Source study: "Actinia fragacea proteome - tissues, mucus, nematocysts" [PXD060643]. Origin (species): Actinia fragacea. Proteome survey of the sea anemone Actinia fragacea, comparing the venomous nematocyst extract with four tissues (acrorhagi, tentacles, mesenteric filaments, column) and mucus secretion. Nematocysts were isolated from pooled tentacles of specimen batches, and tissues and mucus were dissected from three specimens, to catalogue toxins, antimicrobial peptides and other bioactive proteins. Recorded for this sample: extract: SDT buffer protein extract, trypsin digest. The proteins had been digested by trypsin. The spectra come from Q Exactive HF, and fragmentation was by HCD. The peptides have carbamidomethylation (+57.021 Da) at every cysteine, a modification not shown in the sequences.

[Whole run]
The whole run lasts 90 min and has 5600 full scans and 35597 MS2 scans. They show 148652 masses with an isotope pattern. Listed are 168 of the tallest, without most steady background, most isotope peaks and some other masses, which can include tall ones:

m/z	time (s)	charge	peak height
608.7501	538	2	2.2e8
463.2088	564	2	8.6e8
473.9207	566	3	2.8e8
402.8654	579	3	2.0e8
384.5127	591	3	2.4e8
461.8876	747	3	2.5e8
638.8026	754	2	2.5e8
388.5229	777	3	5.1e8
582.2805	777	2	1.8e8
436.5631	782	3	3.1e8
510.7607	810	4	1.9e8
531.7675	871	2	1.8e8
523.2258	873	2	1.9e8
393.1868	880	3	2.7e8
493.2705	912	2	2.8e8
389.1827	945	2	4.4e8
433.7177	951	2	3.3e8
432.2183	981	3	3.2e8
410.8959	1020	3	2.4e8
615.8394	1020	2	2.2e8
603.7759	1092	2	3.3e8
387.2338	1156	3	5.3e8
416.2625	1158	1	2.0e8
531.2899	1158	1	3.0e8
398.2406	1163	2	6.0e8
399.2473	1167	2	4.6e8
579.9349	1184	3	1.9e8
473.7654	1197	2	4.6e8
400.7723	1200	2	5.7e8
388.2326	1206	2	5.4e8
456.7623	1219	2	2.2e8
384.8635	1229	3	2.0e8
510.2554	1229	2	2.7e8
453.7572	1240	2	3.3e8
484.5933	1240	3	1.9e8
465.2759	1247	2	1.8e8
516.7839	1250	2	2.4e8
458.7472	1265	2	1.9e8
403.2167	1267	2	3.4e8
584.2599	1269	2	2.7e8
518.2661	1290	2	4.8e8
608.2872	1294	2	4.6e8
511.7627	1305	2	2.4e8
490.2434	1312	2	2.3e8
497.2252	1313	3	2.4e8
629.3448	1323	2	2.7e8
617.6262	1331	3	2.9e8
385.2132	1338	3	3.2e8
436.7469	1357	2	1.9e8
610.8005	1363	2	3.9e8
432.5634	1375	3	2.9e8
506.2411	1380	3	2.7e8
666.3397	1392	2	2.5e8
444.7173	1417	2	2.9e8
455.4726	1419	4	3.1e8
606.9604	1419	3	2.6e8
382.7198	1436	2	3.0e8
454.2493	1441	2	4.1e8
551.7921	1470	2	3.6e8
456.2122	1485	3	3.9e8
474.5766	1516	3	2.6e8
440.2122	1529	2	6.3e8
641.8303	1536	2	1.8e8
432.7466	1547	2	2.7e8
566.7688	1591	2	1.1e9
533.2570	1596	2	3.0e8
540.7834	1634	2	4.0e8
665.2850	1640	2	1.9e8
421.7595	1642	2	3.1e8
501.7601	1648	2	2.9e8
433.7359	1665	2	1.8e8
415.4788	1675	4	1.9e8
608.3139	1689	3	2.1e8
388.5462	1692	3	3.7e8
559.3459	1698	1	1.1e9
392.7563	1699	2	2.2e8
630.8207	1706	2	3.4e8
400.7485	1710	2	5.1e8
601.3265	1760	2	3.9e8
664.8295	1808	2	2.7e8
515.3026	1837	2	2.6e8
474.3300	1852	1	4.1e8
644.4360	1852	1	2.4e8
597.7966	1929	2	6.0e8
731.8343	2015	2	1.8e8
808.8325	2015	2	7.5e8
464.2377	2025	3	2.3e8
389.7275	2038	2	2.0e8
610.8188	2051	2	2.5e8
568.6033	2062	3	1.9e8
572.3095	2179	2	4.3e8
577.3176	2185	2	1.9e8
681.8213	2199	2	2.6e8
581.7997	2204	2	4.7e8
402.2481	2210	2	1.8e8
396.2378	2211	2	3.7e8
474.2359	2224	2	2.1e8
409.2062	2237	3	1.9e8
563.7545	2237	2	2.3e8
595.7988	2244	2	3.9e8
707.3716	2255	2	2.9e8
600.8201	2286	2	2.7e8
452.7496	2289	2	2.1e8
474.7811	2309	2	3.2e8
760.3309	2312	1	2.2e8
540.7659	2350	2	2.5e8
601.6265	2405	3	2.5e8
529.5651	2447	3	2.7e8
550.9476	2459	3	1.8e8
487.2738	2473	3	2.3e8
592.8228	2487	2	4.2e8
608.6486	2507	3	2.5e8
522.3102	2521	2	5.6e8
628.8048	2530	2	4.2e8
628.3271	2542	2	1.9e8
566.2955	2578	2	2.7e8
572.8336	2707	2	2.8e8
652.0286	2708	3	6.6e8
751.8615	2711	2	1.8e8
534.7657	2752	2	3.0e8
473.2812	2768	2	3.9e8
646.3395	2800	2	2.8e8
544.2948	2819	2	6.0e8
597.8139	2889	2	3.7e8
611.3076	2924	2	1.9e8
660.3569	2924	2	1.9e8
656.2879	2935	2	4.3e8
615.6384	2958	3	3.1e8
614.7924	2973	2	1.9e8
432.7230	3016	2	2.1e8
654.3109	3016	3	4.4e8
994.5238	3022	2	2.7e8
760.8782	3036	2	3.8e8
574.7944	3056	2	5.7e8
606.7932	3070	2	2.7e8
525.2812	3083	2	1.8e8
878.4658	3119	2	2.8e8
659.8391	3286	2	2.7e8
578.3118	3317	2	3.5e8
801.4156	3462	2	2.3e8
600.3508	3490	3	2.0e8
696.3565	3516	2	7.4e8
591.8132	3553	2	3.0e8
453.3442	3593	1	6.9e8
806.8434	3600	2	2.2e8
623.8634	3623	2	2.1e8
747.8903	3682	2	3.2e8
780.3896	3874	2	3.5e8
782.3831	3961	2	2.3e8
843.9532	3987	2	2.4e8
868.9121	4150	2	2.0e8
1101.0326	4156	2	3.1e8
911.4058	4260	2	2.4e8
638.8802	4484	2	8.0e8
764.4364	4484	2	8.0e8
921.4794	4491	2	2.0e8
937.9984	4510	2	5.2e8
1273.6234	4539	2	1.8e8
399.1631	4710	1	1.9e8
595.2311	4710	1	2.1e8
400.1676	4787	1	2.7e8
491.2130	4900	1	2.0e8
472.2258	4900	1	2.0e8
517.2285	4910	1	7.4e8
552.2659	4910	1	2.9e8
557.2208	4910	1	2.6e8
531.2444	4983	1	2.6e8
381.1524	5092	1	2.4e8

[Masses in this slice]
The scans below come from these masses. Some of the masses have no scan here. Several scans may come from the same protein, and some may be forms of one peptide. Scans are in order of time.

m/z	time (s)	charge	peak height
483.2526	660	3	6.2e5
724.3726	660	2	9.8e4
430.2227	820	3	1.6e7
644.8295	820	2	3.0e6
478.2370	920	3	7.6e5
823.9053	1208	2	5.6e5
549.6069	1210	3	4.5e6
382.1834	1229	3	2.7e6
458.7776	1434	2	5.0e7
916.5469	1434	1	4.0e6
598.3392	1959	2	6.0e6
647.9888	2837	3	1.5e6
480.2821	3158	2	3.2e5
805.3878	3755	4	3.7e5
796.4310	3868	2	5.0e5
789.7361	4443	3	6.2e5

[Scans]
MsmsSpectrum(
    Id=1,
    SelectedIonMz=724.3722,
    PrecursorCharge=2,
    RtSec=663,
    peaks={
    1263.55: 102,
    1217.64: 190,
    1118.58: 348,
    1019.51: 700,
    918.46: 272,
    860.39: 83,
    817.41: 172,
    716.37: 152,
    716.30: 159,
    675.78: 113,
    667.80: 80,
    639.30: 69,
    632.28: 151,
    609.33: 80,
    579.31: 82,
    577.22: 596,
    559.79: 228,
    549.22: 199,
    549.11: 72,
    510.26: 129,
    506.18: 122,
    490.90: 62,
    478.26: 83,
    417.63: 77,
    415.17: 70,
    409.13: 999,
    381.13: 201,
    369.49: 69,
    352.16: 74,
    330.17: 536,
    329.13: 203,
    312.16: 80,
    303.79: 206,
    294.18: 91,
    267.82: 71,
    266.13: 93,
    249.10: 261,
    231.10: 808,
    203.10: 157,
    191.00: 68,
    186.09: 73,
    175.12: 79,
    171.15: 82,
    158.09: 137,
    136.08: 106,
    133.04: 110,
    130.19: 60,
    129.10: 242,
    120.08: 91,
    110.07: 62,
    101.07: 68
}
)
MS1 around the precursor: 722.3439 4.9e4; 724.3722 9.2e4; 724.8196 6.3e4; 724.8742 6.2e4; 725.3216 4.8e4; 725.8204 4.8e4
Candidates: {"TEVVTTTHTTTTR": "99%"}
From: Band 4.1-like protein 1 (LOC116288924, A0A6P8HGD4, Actinia tenebrosa)
Annotation: immonium H = 110.07; y1-17 = 158.09; y1 = 175.12; a2 = 203.10; b2 = 231.10; b3-18 = 312.16; b3 = 330.17; y4 = 478.26; y9^2 = 510.26; y10^2 = 559.79; y5 = 579.31; y11^2 = 609.33; y6 = 716.37; y7 = 817.41; y8 = 918.46; y9 = 1019.51; y10 = 1118.58; y11 = 1217.64

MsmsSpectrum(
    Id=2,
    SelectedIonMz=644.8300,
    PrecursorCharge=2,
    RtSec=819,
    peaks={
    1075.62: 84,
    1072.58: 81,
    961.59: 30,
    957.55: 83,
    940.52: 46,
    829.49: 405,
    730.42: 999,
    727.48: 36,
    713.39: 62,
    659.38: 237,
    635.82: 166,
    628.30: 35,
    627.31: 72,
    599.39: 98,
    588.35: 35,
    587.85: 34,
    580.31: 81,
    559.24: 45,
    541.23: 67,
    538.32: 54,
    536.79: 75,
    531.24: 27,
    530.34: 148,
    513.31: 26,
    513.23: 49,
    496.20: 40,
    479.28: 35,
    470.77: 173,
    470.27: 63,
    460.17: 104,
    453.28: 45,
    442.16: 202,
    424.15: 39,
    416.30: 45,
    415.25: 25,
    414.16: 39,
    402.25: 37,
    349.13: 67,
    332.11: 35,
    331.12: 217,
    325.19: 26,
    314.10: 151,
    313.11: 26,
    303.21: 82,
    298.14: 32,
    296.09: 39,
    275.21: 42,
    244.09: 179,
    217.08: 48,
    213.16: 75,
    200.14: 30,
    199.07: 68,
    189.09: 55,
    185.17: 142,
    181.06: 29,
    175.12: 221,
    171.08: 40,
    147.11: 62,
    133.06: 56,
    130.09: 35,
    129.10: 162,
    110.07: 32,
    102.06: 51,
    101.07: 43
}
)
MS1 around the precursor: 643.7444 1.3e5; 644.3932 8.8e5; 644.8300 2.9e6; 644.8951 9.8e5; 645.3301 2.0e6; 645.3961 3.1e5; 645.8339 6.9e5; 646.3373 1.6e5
Candidates: {"ESDQVAENIKR": "99%"}
From: Band 4.1-like protein 1 (LOC116288924, A0A6P8HGD4, Actinia tenebrosa)
Annotation: immonium Q = 101.07; a1 = 102.06; y1 = 175.12; a2 = 189.09; b2-18 = 199.07; b2 = 217.08; internal DQ = 244.09; y2 = 303.21; internal SDQ-18 = 313.11; b3-18 = 314.10; internal SDQ = 331.12; b3 = 332.11; y7^2 = 415.25; y3 = 416.30; b4-18 = 442.16; b4 = 460.17; y8-18^2 = 470.27; y8-17^2 = 470.77; y8^2 = 479.28; y4-17 = 513.31; y4 = 530.34; a5 = 531.24; y9^2 = 536.79; b5-18 = 541.23; b5 = 559.24; y10^2 = 580.31; p-18^2 = 635.82; y5 = 659.38; y6-17 = 713.39; y6 = 730.42; y7 = 829.49; y8-17 = 940.52; y8 = 957.55; y9 = 1072.58
Another precursor seems to contribute: IVNSFKPGAVKK/2 at m/z 644.39, with y1 = 147.11; b2 = 213.16; y2 = 275.21; y6 = 599.39; y7 = 727.48; y9 = 961.59; y10 = 1075.62

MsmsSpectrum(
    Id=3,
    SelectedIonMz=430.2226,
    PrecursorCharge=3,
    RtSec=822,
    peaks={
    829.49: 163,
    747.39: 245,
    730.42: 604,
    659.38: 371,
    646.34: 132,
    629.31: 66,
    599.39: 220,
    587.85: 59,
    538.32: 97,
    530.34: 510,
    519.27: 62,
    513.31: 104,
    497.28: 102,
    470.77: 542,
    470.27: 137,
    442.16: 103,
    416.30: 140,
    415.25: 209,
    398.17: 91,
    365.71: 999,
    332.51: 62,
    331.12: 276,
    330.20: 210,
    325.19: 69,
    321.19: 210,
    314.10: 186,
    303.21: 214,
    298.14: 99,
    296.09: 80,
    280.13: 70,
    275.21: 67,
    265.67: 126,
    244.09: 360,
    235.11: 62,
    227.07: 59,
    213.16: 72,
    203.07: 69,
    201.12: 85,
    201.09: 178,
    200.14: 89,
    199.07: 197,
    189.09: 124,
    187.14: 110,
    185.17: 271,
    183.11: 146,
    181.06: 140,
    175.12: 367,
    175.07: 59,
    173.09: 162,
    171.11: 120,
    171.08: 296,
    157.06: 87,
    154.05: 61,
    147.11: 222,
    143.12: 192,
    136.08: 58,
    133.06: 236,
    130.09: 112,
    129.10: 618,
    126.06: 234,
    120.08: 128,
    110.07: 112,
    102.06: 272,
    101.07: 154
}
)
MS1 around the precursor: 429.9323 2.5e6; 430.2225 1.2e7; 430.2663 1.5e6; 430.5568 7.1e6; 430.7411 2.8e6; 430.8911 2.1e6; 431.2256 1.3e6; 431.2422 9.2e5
The same neutral mass as scan 2, in a different charge state and at about the same time. The peaks in common include that scan's y1, y2, y3, y4, y5, y6, y7 and y7^2.
Candidates: {"ESDQVAENIKR": "99%"}
From: Band 4.1-like protein 1 (LOC116288924, A0A6P8HGD4, Actinia tenebrosa)
Annotation: immonium Q = 101.07; a1 = 102.06; internal VA-28 = 143.12; internal VA = 171.11; internal AE-28 = 173.09; internal SD-28 = 175.07; y1 = 175.12; a2 = 189.09; b2-18 = 199.07; y3-17^2 = 200.14; internal AE = 201.09; internal SD = 203.07; internal DQ = 244.09; y4^2 = 265.67; y2 = 303.21; b3-18 = 314.10; y5-18^2 = 321.19; y5^2 = 330.20; internal SDQ = 331.12; y6^2 = 365.71; y7^2 = 415.25; y3 = 416.30; b4-18 = 442.16; y8-18^2 = 470.27; y8-17^2 = 470.77; y4-17 = 513.31; y4 = 530.34; y5 = 659.38; y6 = 730.42; y7 = 829.49

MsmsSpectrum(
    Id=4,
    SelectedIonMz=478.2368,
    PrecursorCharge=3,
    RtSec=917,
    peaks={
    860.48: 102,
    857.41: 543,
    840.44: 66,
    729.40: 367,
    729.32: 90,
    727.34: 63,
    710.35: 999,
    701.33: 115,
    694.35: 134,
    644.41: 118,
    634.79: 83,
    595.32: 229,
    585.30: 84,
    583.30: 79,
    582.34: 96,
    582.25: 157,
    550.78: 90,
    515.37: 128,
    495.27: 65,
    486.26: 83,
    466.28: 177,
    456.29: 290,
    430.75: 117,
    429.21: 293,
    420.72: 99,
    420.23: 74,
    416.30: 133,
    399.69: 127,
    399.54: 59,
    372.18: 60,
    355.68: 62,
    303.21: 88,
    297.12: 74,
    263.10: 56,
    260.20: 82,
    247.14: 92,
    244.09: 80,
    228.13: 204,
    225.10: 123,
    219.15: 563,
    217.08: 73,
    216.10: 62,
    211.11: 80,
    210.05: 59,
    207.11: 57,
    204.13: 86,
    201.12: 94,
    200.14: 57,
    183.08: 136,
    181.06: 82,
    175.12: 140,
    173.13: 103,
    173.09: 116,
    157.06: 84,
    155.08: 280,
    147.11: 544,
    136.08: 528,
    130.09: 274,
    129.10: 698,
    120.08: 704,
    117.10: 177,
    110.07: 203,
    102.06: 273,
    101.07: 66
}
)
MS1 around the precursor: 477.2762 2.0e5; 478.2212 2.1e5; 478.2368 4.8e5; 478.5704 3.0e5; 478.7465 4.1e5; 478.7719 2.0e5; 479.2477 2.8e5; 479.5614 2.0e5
Candidates: {"EANEESEEVLRK": "99%"}
From: Uncharacterized protein LOC116307610 (LOC116307610, A0A6P8J2C6, Actinia tenebrosa)
Annotation: a1 = 102.06; y1-18 = 129.10; y1-17 = 130.09; y1 = 147.11; a2 = 173.09; b2-18 = 183.08; y3-17^2 = 200.14; b3-18 = 297.12; y2 = 303.21; y3 = 416.30; y7^2 = 430.75; y8-18^2 = 486.26; y8^2 = 495.27; y4 = 515.37; y9-18^2 = 550.78; b11-18^2 = 634.79; y5 = 644.41; y7 = 860.48

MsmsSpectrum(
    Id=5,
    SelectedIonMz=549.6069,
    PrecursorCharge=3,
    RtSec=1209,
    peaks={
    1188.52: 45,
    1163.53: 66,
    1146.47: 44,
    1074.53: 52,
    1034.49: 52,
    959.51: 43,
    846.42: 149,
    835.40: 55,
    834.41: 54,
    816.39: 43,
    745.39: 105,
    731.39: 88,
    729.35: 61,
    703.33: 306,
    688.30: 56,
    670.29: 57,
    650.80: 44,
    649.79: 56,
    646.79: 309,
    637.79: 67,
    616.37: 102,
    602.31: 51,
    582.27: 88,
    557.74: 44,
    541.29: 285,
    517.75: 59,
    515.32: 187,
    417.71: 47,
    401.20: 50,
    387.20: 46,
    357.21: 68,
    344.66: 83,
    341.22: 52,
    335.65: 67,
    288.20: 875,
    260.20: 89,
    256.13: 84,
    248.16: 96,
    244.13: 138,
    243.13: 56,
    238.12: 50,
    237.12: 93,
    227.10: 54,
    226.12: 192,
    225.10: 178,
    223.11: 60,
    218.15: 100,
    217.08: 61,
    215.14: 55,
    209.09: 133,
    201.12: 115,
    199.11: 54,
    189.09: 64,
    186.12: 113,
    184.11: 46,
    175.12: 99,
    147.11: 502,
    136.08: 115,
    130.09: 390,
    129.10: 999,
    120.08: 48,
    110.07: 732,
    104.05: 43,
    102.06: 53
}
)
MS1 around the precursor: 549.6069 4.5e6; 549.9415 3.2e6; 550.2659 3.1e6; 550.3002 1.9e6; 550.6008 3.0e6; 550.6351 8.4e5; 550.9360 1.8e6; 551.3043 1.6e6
Candidates: {"HSYGKDLDDTPSAIK": "99%"}
From: Band 4.1-like protein 1 (LOC116288924, A0A6P8HGD4, Actinia tenebrosa)
Annotation: immonium H = 110.07; y1-18 = 129.10; y1-17 = 130.09; immonium Y = 136.08; y1 = 147.11; y4-17^2 = 201.12; b2 = 225.10; internal PSA-18 = 238.12; internal PSA = 256.13; y2 = 260.20; b6-18^2 = 335.65; b6^2 = 344.66; b7^2 = 401.20; y5 = 515.32; b10-18^2 = 557.74; y6 = 616.37; b12-18^2 = 649.79; b6-18 = 670.29; b6 = 688.30; y7 = 731.39; y8 = 846.42; y9 = 959.51; y10 = 1074.53
Another precursor seems to contribute: DKIEEAEEREAMAK/3 at m/z 550.27, with y2 = 218.15; b2 = 244.13; b3 = 357.21; y7 = 834.41; y9 = 1034.49; y10 = 1163.53

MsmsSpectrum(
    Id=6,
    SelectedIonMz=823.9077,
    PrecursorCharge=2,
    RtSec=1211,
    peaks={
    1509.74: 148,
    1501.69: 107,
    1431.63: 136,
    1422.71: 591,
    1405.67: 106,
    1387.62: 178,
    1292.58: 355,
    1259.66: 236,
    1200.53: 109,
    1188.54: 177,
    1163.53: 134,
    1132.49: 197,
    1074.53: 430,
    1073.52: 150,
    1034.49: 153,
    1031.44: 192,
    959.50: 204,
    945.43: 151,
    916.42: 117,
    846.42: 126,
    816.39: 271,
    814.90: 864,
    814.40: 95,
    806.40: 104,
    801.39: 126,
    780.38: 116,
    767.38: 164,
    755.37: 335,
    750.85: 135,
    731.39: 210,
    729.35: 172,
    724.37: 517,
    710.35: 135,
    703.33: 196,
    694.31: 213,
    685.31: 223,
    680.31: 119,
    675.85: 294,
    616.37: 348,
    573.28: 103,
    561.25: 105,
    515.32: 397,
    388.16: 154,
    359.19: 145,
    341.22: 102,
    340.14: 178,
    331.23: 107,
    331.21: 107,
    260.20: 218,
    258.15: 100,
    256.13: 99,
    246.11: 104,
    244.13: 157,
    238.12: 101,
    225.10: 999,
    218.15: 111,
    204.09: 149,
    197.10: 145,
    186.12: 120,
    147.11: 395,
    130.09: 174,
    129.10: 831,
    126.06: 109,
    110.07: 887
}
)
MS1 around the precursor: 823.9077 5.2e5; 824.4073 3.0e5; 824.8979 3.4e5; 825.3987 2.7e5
Same neutral mass as scan 5, in a different charge state and at about the same time. Recurring here: scan 5's y1, y2, y5, y6, y7, y8, y9 and y10.
Candidates: {"HSYGKDLDDTPSAIK": "99%"}
From: Band 4.1-like protein 1 (LOC116288924, A0A6P8HGD4, Actinia tenebrosa)
Annotation: immonium H = 110.07; y1-18 = 129.10; y1-17 = 130.09; y1 = 147.11; internal GK = 186.12; a2 = 197.10; b2 = 225.10; internal PSA-18 = 238.12; internal KD = 244.13; internal PSA = 256.13; y2 = 260.20; y3 = 331.23; b3 = 388.16; y5 = 515.32; b5 = 573.28; y6 = 616.37; b13-18^2 = 685.31; b13^2 = 694.31; y7 = 731.39; b14^2 = 750.85; y14^2 = 755.37; b7 = 801.39; p-18^2 = 814.90; y8 = 846.42; b8 = 916.42; y9 = 959.50; b9 = 1031.44; y10 = 1074.53; b10 = 1132.49; y12 = 1259.66; b13 = 1387.62; y13-17 = 1405.67; y13 = 1422.71; y14 = 1509.74

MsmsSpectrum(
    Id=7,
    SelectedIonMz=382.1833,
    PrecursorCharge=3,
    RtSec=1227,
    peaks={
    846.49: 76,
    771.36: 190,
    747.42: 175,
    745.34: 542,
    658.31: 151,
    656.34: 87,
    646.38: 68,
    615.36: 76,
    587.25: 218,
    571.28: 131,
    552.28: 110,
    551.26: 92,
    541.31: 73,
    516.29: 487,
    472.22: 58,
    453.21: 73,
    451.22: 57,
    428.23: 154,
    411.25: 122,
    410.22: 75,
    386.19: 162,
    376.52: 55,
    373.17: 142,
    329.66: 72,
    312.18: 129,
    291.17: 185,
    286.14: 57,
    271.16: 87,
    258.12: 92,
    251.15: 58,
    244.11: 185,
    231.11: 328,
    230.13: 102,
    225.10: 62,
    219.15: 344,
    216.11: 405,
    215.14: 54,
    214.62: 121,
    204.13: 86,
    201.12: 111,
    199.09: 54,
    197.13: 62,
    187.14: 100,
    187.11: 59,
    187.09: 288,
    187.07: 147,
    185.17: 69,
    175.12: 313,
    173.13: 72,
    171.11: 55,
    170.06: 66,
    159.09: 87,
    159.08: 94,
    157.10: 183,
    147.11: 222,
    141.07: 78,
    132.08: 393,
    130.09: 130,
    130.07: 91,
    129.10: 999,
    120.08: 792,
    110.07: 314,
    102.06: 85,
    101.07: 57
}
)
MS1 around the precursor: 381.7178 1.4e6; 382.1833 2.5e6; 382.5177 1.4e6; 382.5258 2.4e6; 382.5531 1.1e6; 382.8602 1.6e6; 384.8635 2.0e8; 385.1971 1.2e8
Candidates: {"GWGVSSCVHR": "99%"}
From: Deleted in malignant brain tumors 1 protein-like isoform X1 (LOC116287703, A0A6P8H1H4, Actinia tenebrosa)
Annotation: immonium H = 110.07; immonium W = 159.09; y1 = 175.12; a2 = 216.11; b2 = 244.11; y4^2 = 286.14; y2 = 312.18; y5^2 = 329.66; y6^2 = 373.17; y3 = 411.25; y8^2 = 451.22; y4 = 571.28; y5 = 658.31; y6 = 745.34

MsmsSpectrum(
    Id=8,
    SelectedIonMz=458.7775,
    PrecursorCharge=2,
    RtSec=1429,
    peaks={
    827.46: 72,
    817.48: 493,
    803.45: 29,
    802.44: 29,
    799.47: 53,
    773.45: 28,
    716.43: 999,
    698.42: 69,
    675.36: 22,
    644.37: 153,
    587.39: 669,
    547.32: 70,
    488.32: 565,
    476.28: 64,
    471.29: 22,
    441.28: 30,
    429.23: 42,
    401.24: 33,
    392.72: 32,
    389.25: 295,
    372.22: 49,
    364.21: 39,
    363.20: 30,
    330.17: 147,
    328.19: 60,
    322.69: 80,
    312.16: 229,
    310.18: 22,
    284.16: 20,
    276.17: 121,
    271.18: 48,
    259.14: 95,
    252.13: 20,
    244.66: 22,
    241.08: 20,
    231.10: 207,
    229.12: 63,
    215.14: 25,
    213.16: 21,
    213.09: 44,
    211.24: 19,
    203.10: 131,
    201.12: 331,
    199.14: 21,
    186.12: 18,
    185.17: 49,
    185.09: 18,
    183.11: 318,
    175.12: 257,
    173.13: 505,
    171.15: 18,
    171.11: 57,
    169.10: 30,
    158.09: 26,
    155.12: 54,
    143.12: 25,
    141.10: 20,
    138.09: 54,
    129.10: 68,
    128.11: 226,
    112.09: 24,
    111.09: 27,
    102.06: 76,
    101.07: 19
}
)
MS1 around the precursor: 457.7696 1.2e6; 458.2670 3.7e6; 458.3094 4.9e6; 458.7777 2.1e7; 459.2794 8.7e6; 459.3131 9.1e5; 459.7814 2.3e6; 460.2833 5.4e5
Candidates: {"VTEVVITR": "99%"}
From: Band 4.1-like protein 1 (LOC116288924, A0A6P8HGD4, Actinia tenebrosa)
Annotation: immonium E = 102.06; immonium R-17 = 112.09; y1-17 = 158.09; internal VV-28 = 171.15; a2 = 173.13; y1 = 175.12; b2-18 = 183.11; internal VI-28 = 185.17; internal VV = 199.14; b2 = 201.12; internal TE-28 = 203.10; internal TE-18 = 213.09; internal VI = 213.16; internal IT = 215.14; internal EV = 229.12; internal TE = 231.10; y4^2 = 244.66; y2-17 = 259.14; y2 = 276.17; internal EVV-18 = 310.18; b3-18 = 312.16; internal EVV = 328.19; b3 = 330.17; y3-17 = 372.22; y3 = 389.25; a4 = 401.24; b4 = 429.23; y4-17 = 471.29; y4 = 488.32; y5 = 587.39; y6-18 = 698.42; y6 = 716.43; y7-18 = 799.47; y7 = 817.48

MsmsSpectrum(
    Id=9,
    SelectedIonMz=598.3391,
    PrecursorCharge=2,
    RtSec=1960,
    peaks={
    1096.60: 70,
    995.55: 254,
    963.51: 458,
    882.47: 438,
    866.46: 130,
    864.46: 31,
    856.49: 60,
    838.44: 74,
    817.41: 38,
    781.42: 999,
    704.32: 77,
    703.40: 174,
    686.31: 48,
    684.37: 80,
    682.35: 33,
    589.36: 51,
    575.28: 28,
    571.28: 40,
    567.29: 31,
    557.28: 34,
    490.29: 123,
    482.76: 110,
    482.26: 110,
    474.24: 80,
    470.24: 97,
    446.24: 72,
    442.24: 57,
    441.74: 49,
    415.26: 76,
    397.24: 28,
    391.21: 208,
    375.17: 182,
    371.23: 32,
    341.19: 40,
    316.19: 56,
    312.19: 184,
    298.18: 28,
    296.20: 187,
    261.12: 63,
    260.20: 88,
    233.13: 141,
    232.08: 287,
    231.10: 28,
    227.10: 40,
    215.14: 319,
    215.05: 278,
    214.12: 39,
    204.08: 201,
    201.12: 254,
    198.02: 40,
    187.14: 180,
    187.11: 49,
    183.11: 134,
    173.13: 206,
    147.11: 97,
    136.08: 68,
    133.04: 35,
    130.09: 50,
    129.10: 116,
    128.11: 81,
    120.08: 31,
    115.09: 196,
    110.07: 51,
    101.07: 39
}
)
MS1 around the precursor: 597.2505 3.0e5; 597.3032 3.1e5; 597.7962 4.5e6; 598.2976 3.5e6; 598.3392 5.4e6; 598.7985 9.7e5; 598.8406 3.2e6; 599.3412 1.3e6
Candidates: {"VTITPSREPPV": "99%"}
From: Band 4.1-like protein 1 (LOC116288924, A0A6P8HGD4, Actinia tenebrosa)
Annotation: a2 = 173.13; b2-18 = 183.11; b2 = 201.12; y2 = 215.14; internal EP = 227.10; b3-18 = 296.20; internal TIT-18 = 298.18; y3 = 312.19; internal TIT = 316.19; internal PSR = 341.19; y7^2 = 391.21; b4-18 = 397.24; b4 = 415.26; y8^2 = 441.74; internal TPSR = 442.24; internal PSRE = 470.24; b9-18^2 = 482.26; b9-17^2 = 482.76; internal PSREP = 567.29; y6 = 684.37; y7 = 781.42; y8-18 = 864.46; y8 = 882.47; y9 = 995.55; y10 = 1096.60

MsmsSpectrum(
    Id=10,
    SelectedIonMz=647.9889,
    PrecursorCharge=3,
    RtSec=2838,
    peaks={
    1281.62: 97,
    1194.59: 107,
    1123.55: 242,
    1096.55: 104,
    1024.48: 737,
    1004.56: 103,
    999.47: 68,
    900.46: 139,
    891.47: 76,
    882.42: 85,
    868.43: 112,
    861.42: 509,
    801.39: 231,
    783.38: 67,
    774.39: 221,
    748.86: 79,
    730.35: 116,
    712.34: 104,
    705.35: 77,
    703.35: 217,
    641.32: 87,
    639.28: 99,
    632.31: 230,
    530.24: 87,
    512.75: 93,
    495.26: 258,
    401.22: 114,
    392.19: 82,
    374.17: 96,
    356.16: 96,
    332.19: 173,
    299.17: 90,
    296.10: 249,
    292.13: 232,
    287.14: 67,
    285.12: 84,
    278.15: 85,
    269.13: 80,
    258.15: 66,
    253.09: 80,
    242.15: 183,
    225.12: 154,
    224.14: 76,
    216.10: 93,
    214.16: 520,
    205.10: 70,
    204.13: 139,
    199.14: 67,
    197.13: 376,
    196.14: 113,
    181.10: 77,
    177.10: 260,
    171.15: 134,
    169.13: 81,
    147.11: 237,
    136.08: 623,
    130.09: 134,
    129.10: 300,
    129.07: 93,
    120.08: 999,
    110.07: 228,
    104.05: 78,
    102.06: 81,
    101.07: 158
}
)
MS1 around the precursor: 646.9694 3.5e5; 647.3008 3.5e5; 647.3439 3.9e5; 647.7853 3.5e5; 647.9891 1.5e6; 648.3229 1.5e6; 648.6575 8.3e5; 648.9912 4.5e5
Candidates: {"QLGFSGASAVYSAAHYGAGK": "99%"}
From: Deleted in malignant brain tumors 1 protein-like isoform X1 (LOC116287703, A0A6P8H1H4, Actinia tenebrosa)
Annotation: a1 = 101.07; immonium H = 110.07; immonium F = 120.08; internal GA = 129.07; y1-18 = 129.10; y1-17 = 130.09; immonium Y = 136.08; y1 = 147.11; internal GF-28 = 177.10; y2 = 204.13; internal GF = 205.10; a2 = 214.16; internal SGA = 216.10; b2-18 = 224.14; b2-17 = 225.12; b2 = 242.15; y3-17 = 258.15; internal GASA = 287.14; internal GFS = 292.13; b3 = 299.17; y4 = 332.19; y5 = 495.26; y10^2 = 512.75; y6 = 632.31; y13^2 = 641.32; y7 = 703.35; y15^2 = 705.35; b8-18 = 730.35; y16^2 = 748.86; y8 = 774.39; b9-18 = 801.39; y9 = 861.42; b10-18 = 900.46; y10 = 1024.48; y11 = 1123.55; y12 = 1194.59; y13 = 1281.62

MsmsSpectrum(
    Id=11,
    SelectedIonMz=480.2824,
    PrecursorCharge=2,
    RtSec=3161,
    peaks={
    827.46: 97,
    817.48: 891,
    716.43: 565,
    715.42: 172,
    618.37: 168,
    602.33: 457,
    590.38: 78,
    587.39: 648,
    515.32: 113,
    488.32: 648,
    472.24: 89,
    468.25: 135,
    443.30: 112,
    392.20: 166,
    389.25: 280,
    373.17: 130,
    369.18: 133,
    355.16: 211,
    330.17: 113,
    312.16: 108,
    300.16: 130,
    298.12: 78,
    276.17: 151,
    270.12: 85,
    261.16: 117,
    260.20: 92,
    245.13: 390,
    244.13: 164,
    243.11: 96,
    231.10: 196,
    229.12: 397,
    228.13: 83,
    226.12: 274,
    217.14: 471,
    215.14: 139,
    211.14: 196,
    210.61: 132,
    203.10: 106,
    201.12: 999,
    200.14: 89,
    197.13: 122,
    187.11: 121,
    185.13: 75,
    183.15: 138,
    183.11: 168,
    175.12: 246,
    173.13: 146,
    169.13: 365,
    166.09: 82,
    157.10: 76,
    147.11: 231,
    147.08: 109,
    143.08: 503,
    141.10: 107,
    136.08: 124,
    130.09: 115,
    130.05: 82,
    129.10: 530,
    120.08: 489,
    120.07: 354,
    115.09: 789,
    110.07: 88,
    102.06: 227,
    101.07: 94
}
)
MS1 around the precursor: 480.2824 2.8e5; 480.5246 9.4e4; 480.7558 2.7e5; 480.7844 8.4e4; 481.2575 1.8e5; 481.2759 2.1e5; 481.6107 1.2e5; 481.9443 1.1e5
Against scan 8, this peptide measures about 43.01 Da heavier. Shared peaks include scan 8's y1, y2, y3, y4, y5, y6 and y7. Moved by the same mass: that scan's b2 to 244.13, b3 to 373.17, b4 to 472.24.
Candidates: {"[Carbamyl]-VTEVVITR": "90%"}
From: Band 4.1-like protein 1 (LOC116288924, A0A6P8HGD4, Actinia tenebrosa)
Annotation: immonium E = 102.06; a1 = 115.09; b1 = 143.08; y1 = 175.12; b2-18 = 226.12; b2 = 244.13; y2 = 276.17; internal TEV-18 = 312.16; internal TEV = 330.17; b3-18 = 355.16; b3 = 373.17; y3 = 389.25; b4 = 472.24; y4 = 488.32; y5 = 587.39; y6 = 716.43; y7 = 817.48

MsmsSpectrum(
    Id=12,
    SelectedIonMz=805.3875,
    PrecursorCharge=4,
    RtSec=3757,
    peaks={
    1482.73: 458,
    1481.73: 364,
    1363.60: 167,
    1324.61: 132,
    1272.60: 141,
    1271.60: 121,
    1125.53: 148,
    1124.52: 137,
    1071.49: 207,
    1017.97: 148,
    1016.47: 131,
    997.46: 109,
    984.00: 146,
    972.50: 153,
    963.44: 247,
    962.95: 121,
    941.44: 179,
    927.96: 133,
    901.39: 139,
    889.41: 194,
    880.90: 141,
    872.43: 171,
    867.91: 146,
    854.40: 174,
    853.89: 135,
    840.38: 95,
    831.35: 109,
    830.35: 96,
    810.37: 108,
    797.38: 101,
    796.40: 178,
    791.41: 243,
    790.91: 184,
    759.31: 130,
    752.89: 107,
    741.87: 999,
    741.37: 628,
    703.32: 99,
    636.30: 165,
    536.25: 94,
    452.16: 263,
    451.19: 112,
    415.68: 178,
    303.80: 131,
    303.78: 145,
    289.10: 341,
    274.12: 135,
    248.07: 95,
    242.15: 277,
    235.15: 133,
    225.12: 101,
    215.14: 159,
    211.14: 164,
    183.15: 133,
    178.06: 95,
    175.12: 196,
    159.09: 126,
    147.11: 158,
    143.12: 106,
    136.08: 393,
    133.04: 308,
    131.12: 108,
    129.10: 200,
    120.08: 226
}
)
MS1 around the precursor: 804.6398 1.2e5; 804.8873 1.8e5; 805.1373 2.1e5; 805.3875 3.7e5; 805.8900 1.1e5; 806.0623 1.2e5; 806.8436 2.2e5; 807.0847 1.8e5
Candidates: {"LQCNGGEAALGLCQYVPLFGNIHSCTHAK picked at isotope +3": "98%"}
From: Deleted in malignant brain tumors 1 protein-like isoform X1 (LOC116287703, A0A6P8H1H4, Actinia tenebrosa)
Annotation: immonium F = 120.08; y1-18 = 129.10; immonium C(cam) = 133.04; immonium Y = 136.08; y1 = 147.11; b2-17 = 225.12; b2 = 242.15; internal CQY = 452.16; y11^2 = 636.30; y6 = 703.32; y13^2 = 741.37; y13^2 isotope = 741.87; b7 = 759.31; y14^2 = 790.91; y14^2 isotope = 791.41; b8 = 830.35; b8 isotope = 831.35; y7 = 840.38; y15^2 = 872.43; b9 = 901.39; b11 = 1071.49; y10 = 1124.52; y10 isotope = 1125.53; y11 = 1271.60; y11 isotope = 1272.60; y13 = 1481.73; y13 isotope = 1482.73

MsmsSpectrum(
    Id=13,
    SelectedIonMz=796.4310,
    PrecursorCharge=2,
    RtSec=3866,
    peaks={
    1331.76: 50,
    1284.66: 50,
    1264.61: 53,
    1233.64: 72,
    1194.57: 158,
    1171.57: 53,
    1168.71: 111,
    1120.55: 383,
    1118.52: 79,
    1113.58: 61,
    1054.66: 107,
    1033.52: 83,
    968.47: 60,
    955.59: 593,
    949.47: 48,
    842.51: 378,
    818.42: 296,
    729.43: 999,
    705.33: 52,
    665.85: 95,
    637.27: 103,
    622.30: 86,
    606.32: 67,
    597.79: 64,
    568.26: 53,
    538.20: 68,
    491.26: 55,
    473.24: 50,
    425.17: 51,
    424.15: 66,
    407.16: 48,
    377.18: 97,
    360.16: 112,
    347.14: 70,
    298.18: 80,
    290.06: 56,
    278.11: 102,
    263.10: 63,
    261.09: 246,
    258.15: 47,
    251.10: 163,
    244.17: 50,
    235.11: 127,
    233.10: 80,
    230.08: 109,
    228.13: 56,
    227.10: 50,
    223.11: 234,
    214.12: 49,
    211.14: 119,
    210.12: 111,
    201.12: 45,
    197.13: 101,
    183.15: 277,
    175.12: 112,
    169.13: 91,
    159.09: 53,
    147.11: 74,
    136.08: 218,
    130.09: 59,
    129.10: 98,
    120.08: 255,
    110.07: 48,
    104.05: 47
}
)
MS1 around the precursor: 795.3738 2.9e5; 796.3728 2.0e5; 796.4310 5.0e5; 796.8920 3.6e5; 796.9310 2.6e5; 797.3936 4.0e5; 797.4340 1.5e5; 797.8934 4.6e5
Candidates: {"MEYNVLLPSGTLVR": "99%"}
From: von Willebrand factor D and EGF domain-containing protein-like (LOC116287145, A0A6P8HAX4, Actinia tenebrosa)
Annotation: immonium M = 104.05; immonium Y = 136.08; y1 = 175.12; a2 = 233.10; b2 = 261.09; internal LPS = 298.18; internal YNV = 377.18; internal EYN = 407.16; b3 = 424.15; b4 = 538.20; b5 = 637.27; y7 = 729.43; y8 = 842.51; y9 = 955.59; y10 = 1054.66; y11 = 1168.71; y12 = 1331.76

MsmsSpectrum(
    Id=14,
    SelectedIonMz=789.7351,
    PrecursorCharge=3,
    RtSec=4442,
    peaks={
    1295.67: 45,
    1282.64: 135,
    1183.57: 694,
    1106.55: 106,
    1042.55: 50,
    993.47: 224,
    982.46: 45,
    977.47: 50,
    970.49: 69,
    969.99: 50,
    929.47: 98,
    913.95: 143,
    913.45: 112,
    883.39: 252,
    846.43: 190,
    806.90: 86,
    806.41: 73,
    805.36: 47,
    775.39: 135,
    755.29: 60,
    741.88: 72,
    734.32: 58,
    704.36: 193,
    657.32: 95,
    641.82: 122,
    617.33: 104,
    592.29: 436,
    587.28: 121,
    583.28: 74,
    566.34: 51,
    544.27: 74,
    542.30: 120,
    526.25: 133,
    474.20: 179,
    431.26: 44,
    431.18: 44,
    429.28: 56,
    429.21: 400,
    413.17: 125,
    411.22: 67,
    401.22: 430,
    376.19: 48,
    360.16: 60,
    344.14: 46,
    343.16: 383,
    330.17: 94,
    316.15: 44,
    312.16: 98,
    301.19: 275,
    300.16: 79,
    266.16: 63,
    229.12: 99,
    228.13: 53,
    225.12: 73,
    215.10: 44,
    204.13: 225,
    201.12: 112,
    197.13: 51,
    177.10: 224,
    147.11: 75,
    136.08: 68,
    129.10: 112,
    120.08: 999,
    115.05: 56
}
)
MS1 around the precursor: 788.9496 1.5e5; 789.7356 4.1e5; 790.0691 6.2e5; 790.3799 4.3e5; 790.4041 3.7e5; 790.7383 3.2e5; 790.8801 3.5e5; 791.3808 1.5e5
Candidates: {"[Gln->pyro-Glu]-QLGFLDVESIVPCCSIHKPGK": "99%"}
From: Deleted in malignant brain tumors 1 protein-like isoform X1 (LOC116287703, A0A6P8H1H4, Actinia tenebrosa)
Annotation: immonium F = 120.08; y1-18 = 129.10; y1 = 147.11; a2 = 197.13; internal SI = 201.12; y2 = 204.13; internal DV = 215.10; b2 = 225.12; internal LD = 229.12; internal HK = 266.16; y3 = 301.19; internal ESI-18 = 312.16; internal VES = 316.15; internal ESI = 330.17; internal DVE = 344.14; internal FLD = 376.19; a4 = 401.22; b4 = 429.21; y4 = 429.28; internal DVES = 431.18; b5 = 542.30; y5 = 566.34; y10-18^2 = 583.28; y10^2 = 592.29; y11^2 = 641.82; b6 = 657.32; y13^2 = 741.88; internal PCCSIH = 755.29; y14^2 = 806.41; y14^2 isotope = 806.90; y16^2 = 913.45; y16^2 isotope = 913.95; y17^2 = 969.99; y17^2 isotope = 970.49; y10 = 1183.57; y11 = 1282.64

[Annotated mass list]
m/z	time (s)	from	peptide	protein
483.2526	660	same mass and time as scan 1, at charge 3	TEVVTTTHTTTTR	Band 4.1-like protein 1 (A0A6P8HGD4)
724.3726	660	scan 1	TEVVTTTHTTTTR	Band 4.1-like protein 1 (A0A6P8HGD4)
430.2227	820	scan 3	ESDQVAENIKR	Band 4.1-like protein 1 (A0A6P8HGD4)
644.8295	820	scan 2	ESDQVAENIKR	Band 4.1-like protein 1 (A0A6P8HGD4)
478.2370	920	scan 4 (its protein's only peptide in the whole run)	EANEESEEVLRK	Uncharacterized protein LOC116307610 (A0A6P8J2C6) (rests on one peptide)
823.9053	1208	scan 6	HSYGKDLDDTPSAIK	Band 4.1-like protein 1 (A0A6P8HGD4)
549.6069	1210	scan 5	HSYGKDLDDTPSAIK	Band 4.1-like protein 1 (A0A6P8HGD4)
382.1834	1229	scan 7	GWGVSSCVHR	Deleted in malignant brain tumors 1 protein-like isoform X1 (A0A6P8H1H4)
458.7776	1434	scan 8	VTEVVITR	Band 4.1-like protein 1 (A0A6P8HGD4)
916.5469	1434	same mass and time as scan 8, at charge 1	VTEVVITR	Band 4.1-like protein 1 (A0A6P8HGD4)
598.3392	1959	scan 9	VTITPSREPPV	Band 4.1-like protein 1 (A0A6P8HGD4)
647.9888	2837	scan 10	QLGFSGASAVYSAAHYGAGK	Deleted in malignant brain tumors 1 protein-like isoform X1 (A0A6P8H1H4)
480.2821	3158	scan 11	[Carbamyl]-VTEVVITR	Band 4.1-like protein 1 (A0A6P8HGD4)
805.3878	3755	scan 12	LQCNGGEAALGLCQYVPLFGNIHSCTHAK picked at isotope +3	Deleted in malignant brain tumors 1 protein-like isoform X1 (A0A6P8H1H4)
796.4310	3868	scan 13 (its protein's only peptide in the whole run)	MEYNVLLPSGTLVR	von Willebrand factor D and EGF domain-containing protein-like (A0A6P8HAX4) (rests on one peptide)
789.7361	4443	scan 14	[Gln->pyro-Glu]-QLGFLDVESIVPCCSIHKPGK	Deleted in malignant brain tumors 1 protein-like isoform X1 (A0A6P8H1H4)

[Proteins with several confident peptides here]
- Scans 1, 2, 3, 5, 6, 8, 9 and 11: 5 peptides of Band 4.1-like protein 1 (LOC116288924, A0A6P8HGD4, Actinia tenebrosa). These scans cover residues 674-699, 703-713, 864-876 and 925-932 of its 938 residues.
- Scans 7, 10, 12 and 14: 4 peptides of Deleted in malignant brain tumors 1 protein-like isoform X1 (LOC116287703, A0A6P8H1H4, Actinia tenebrosa). These scans cover residues 354-374, 398-407, 463-482 and 598-626 of its 648 residues.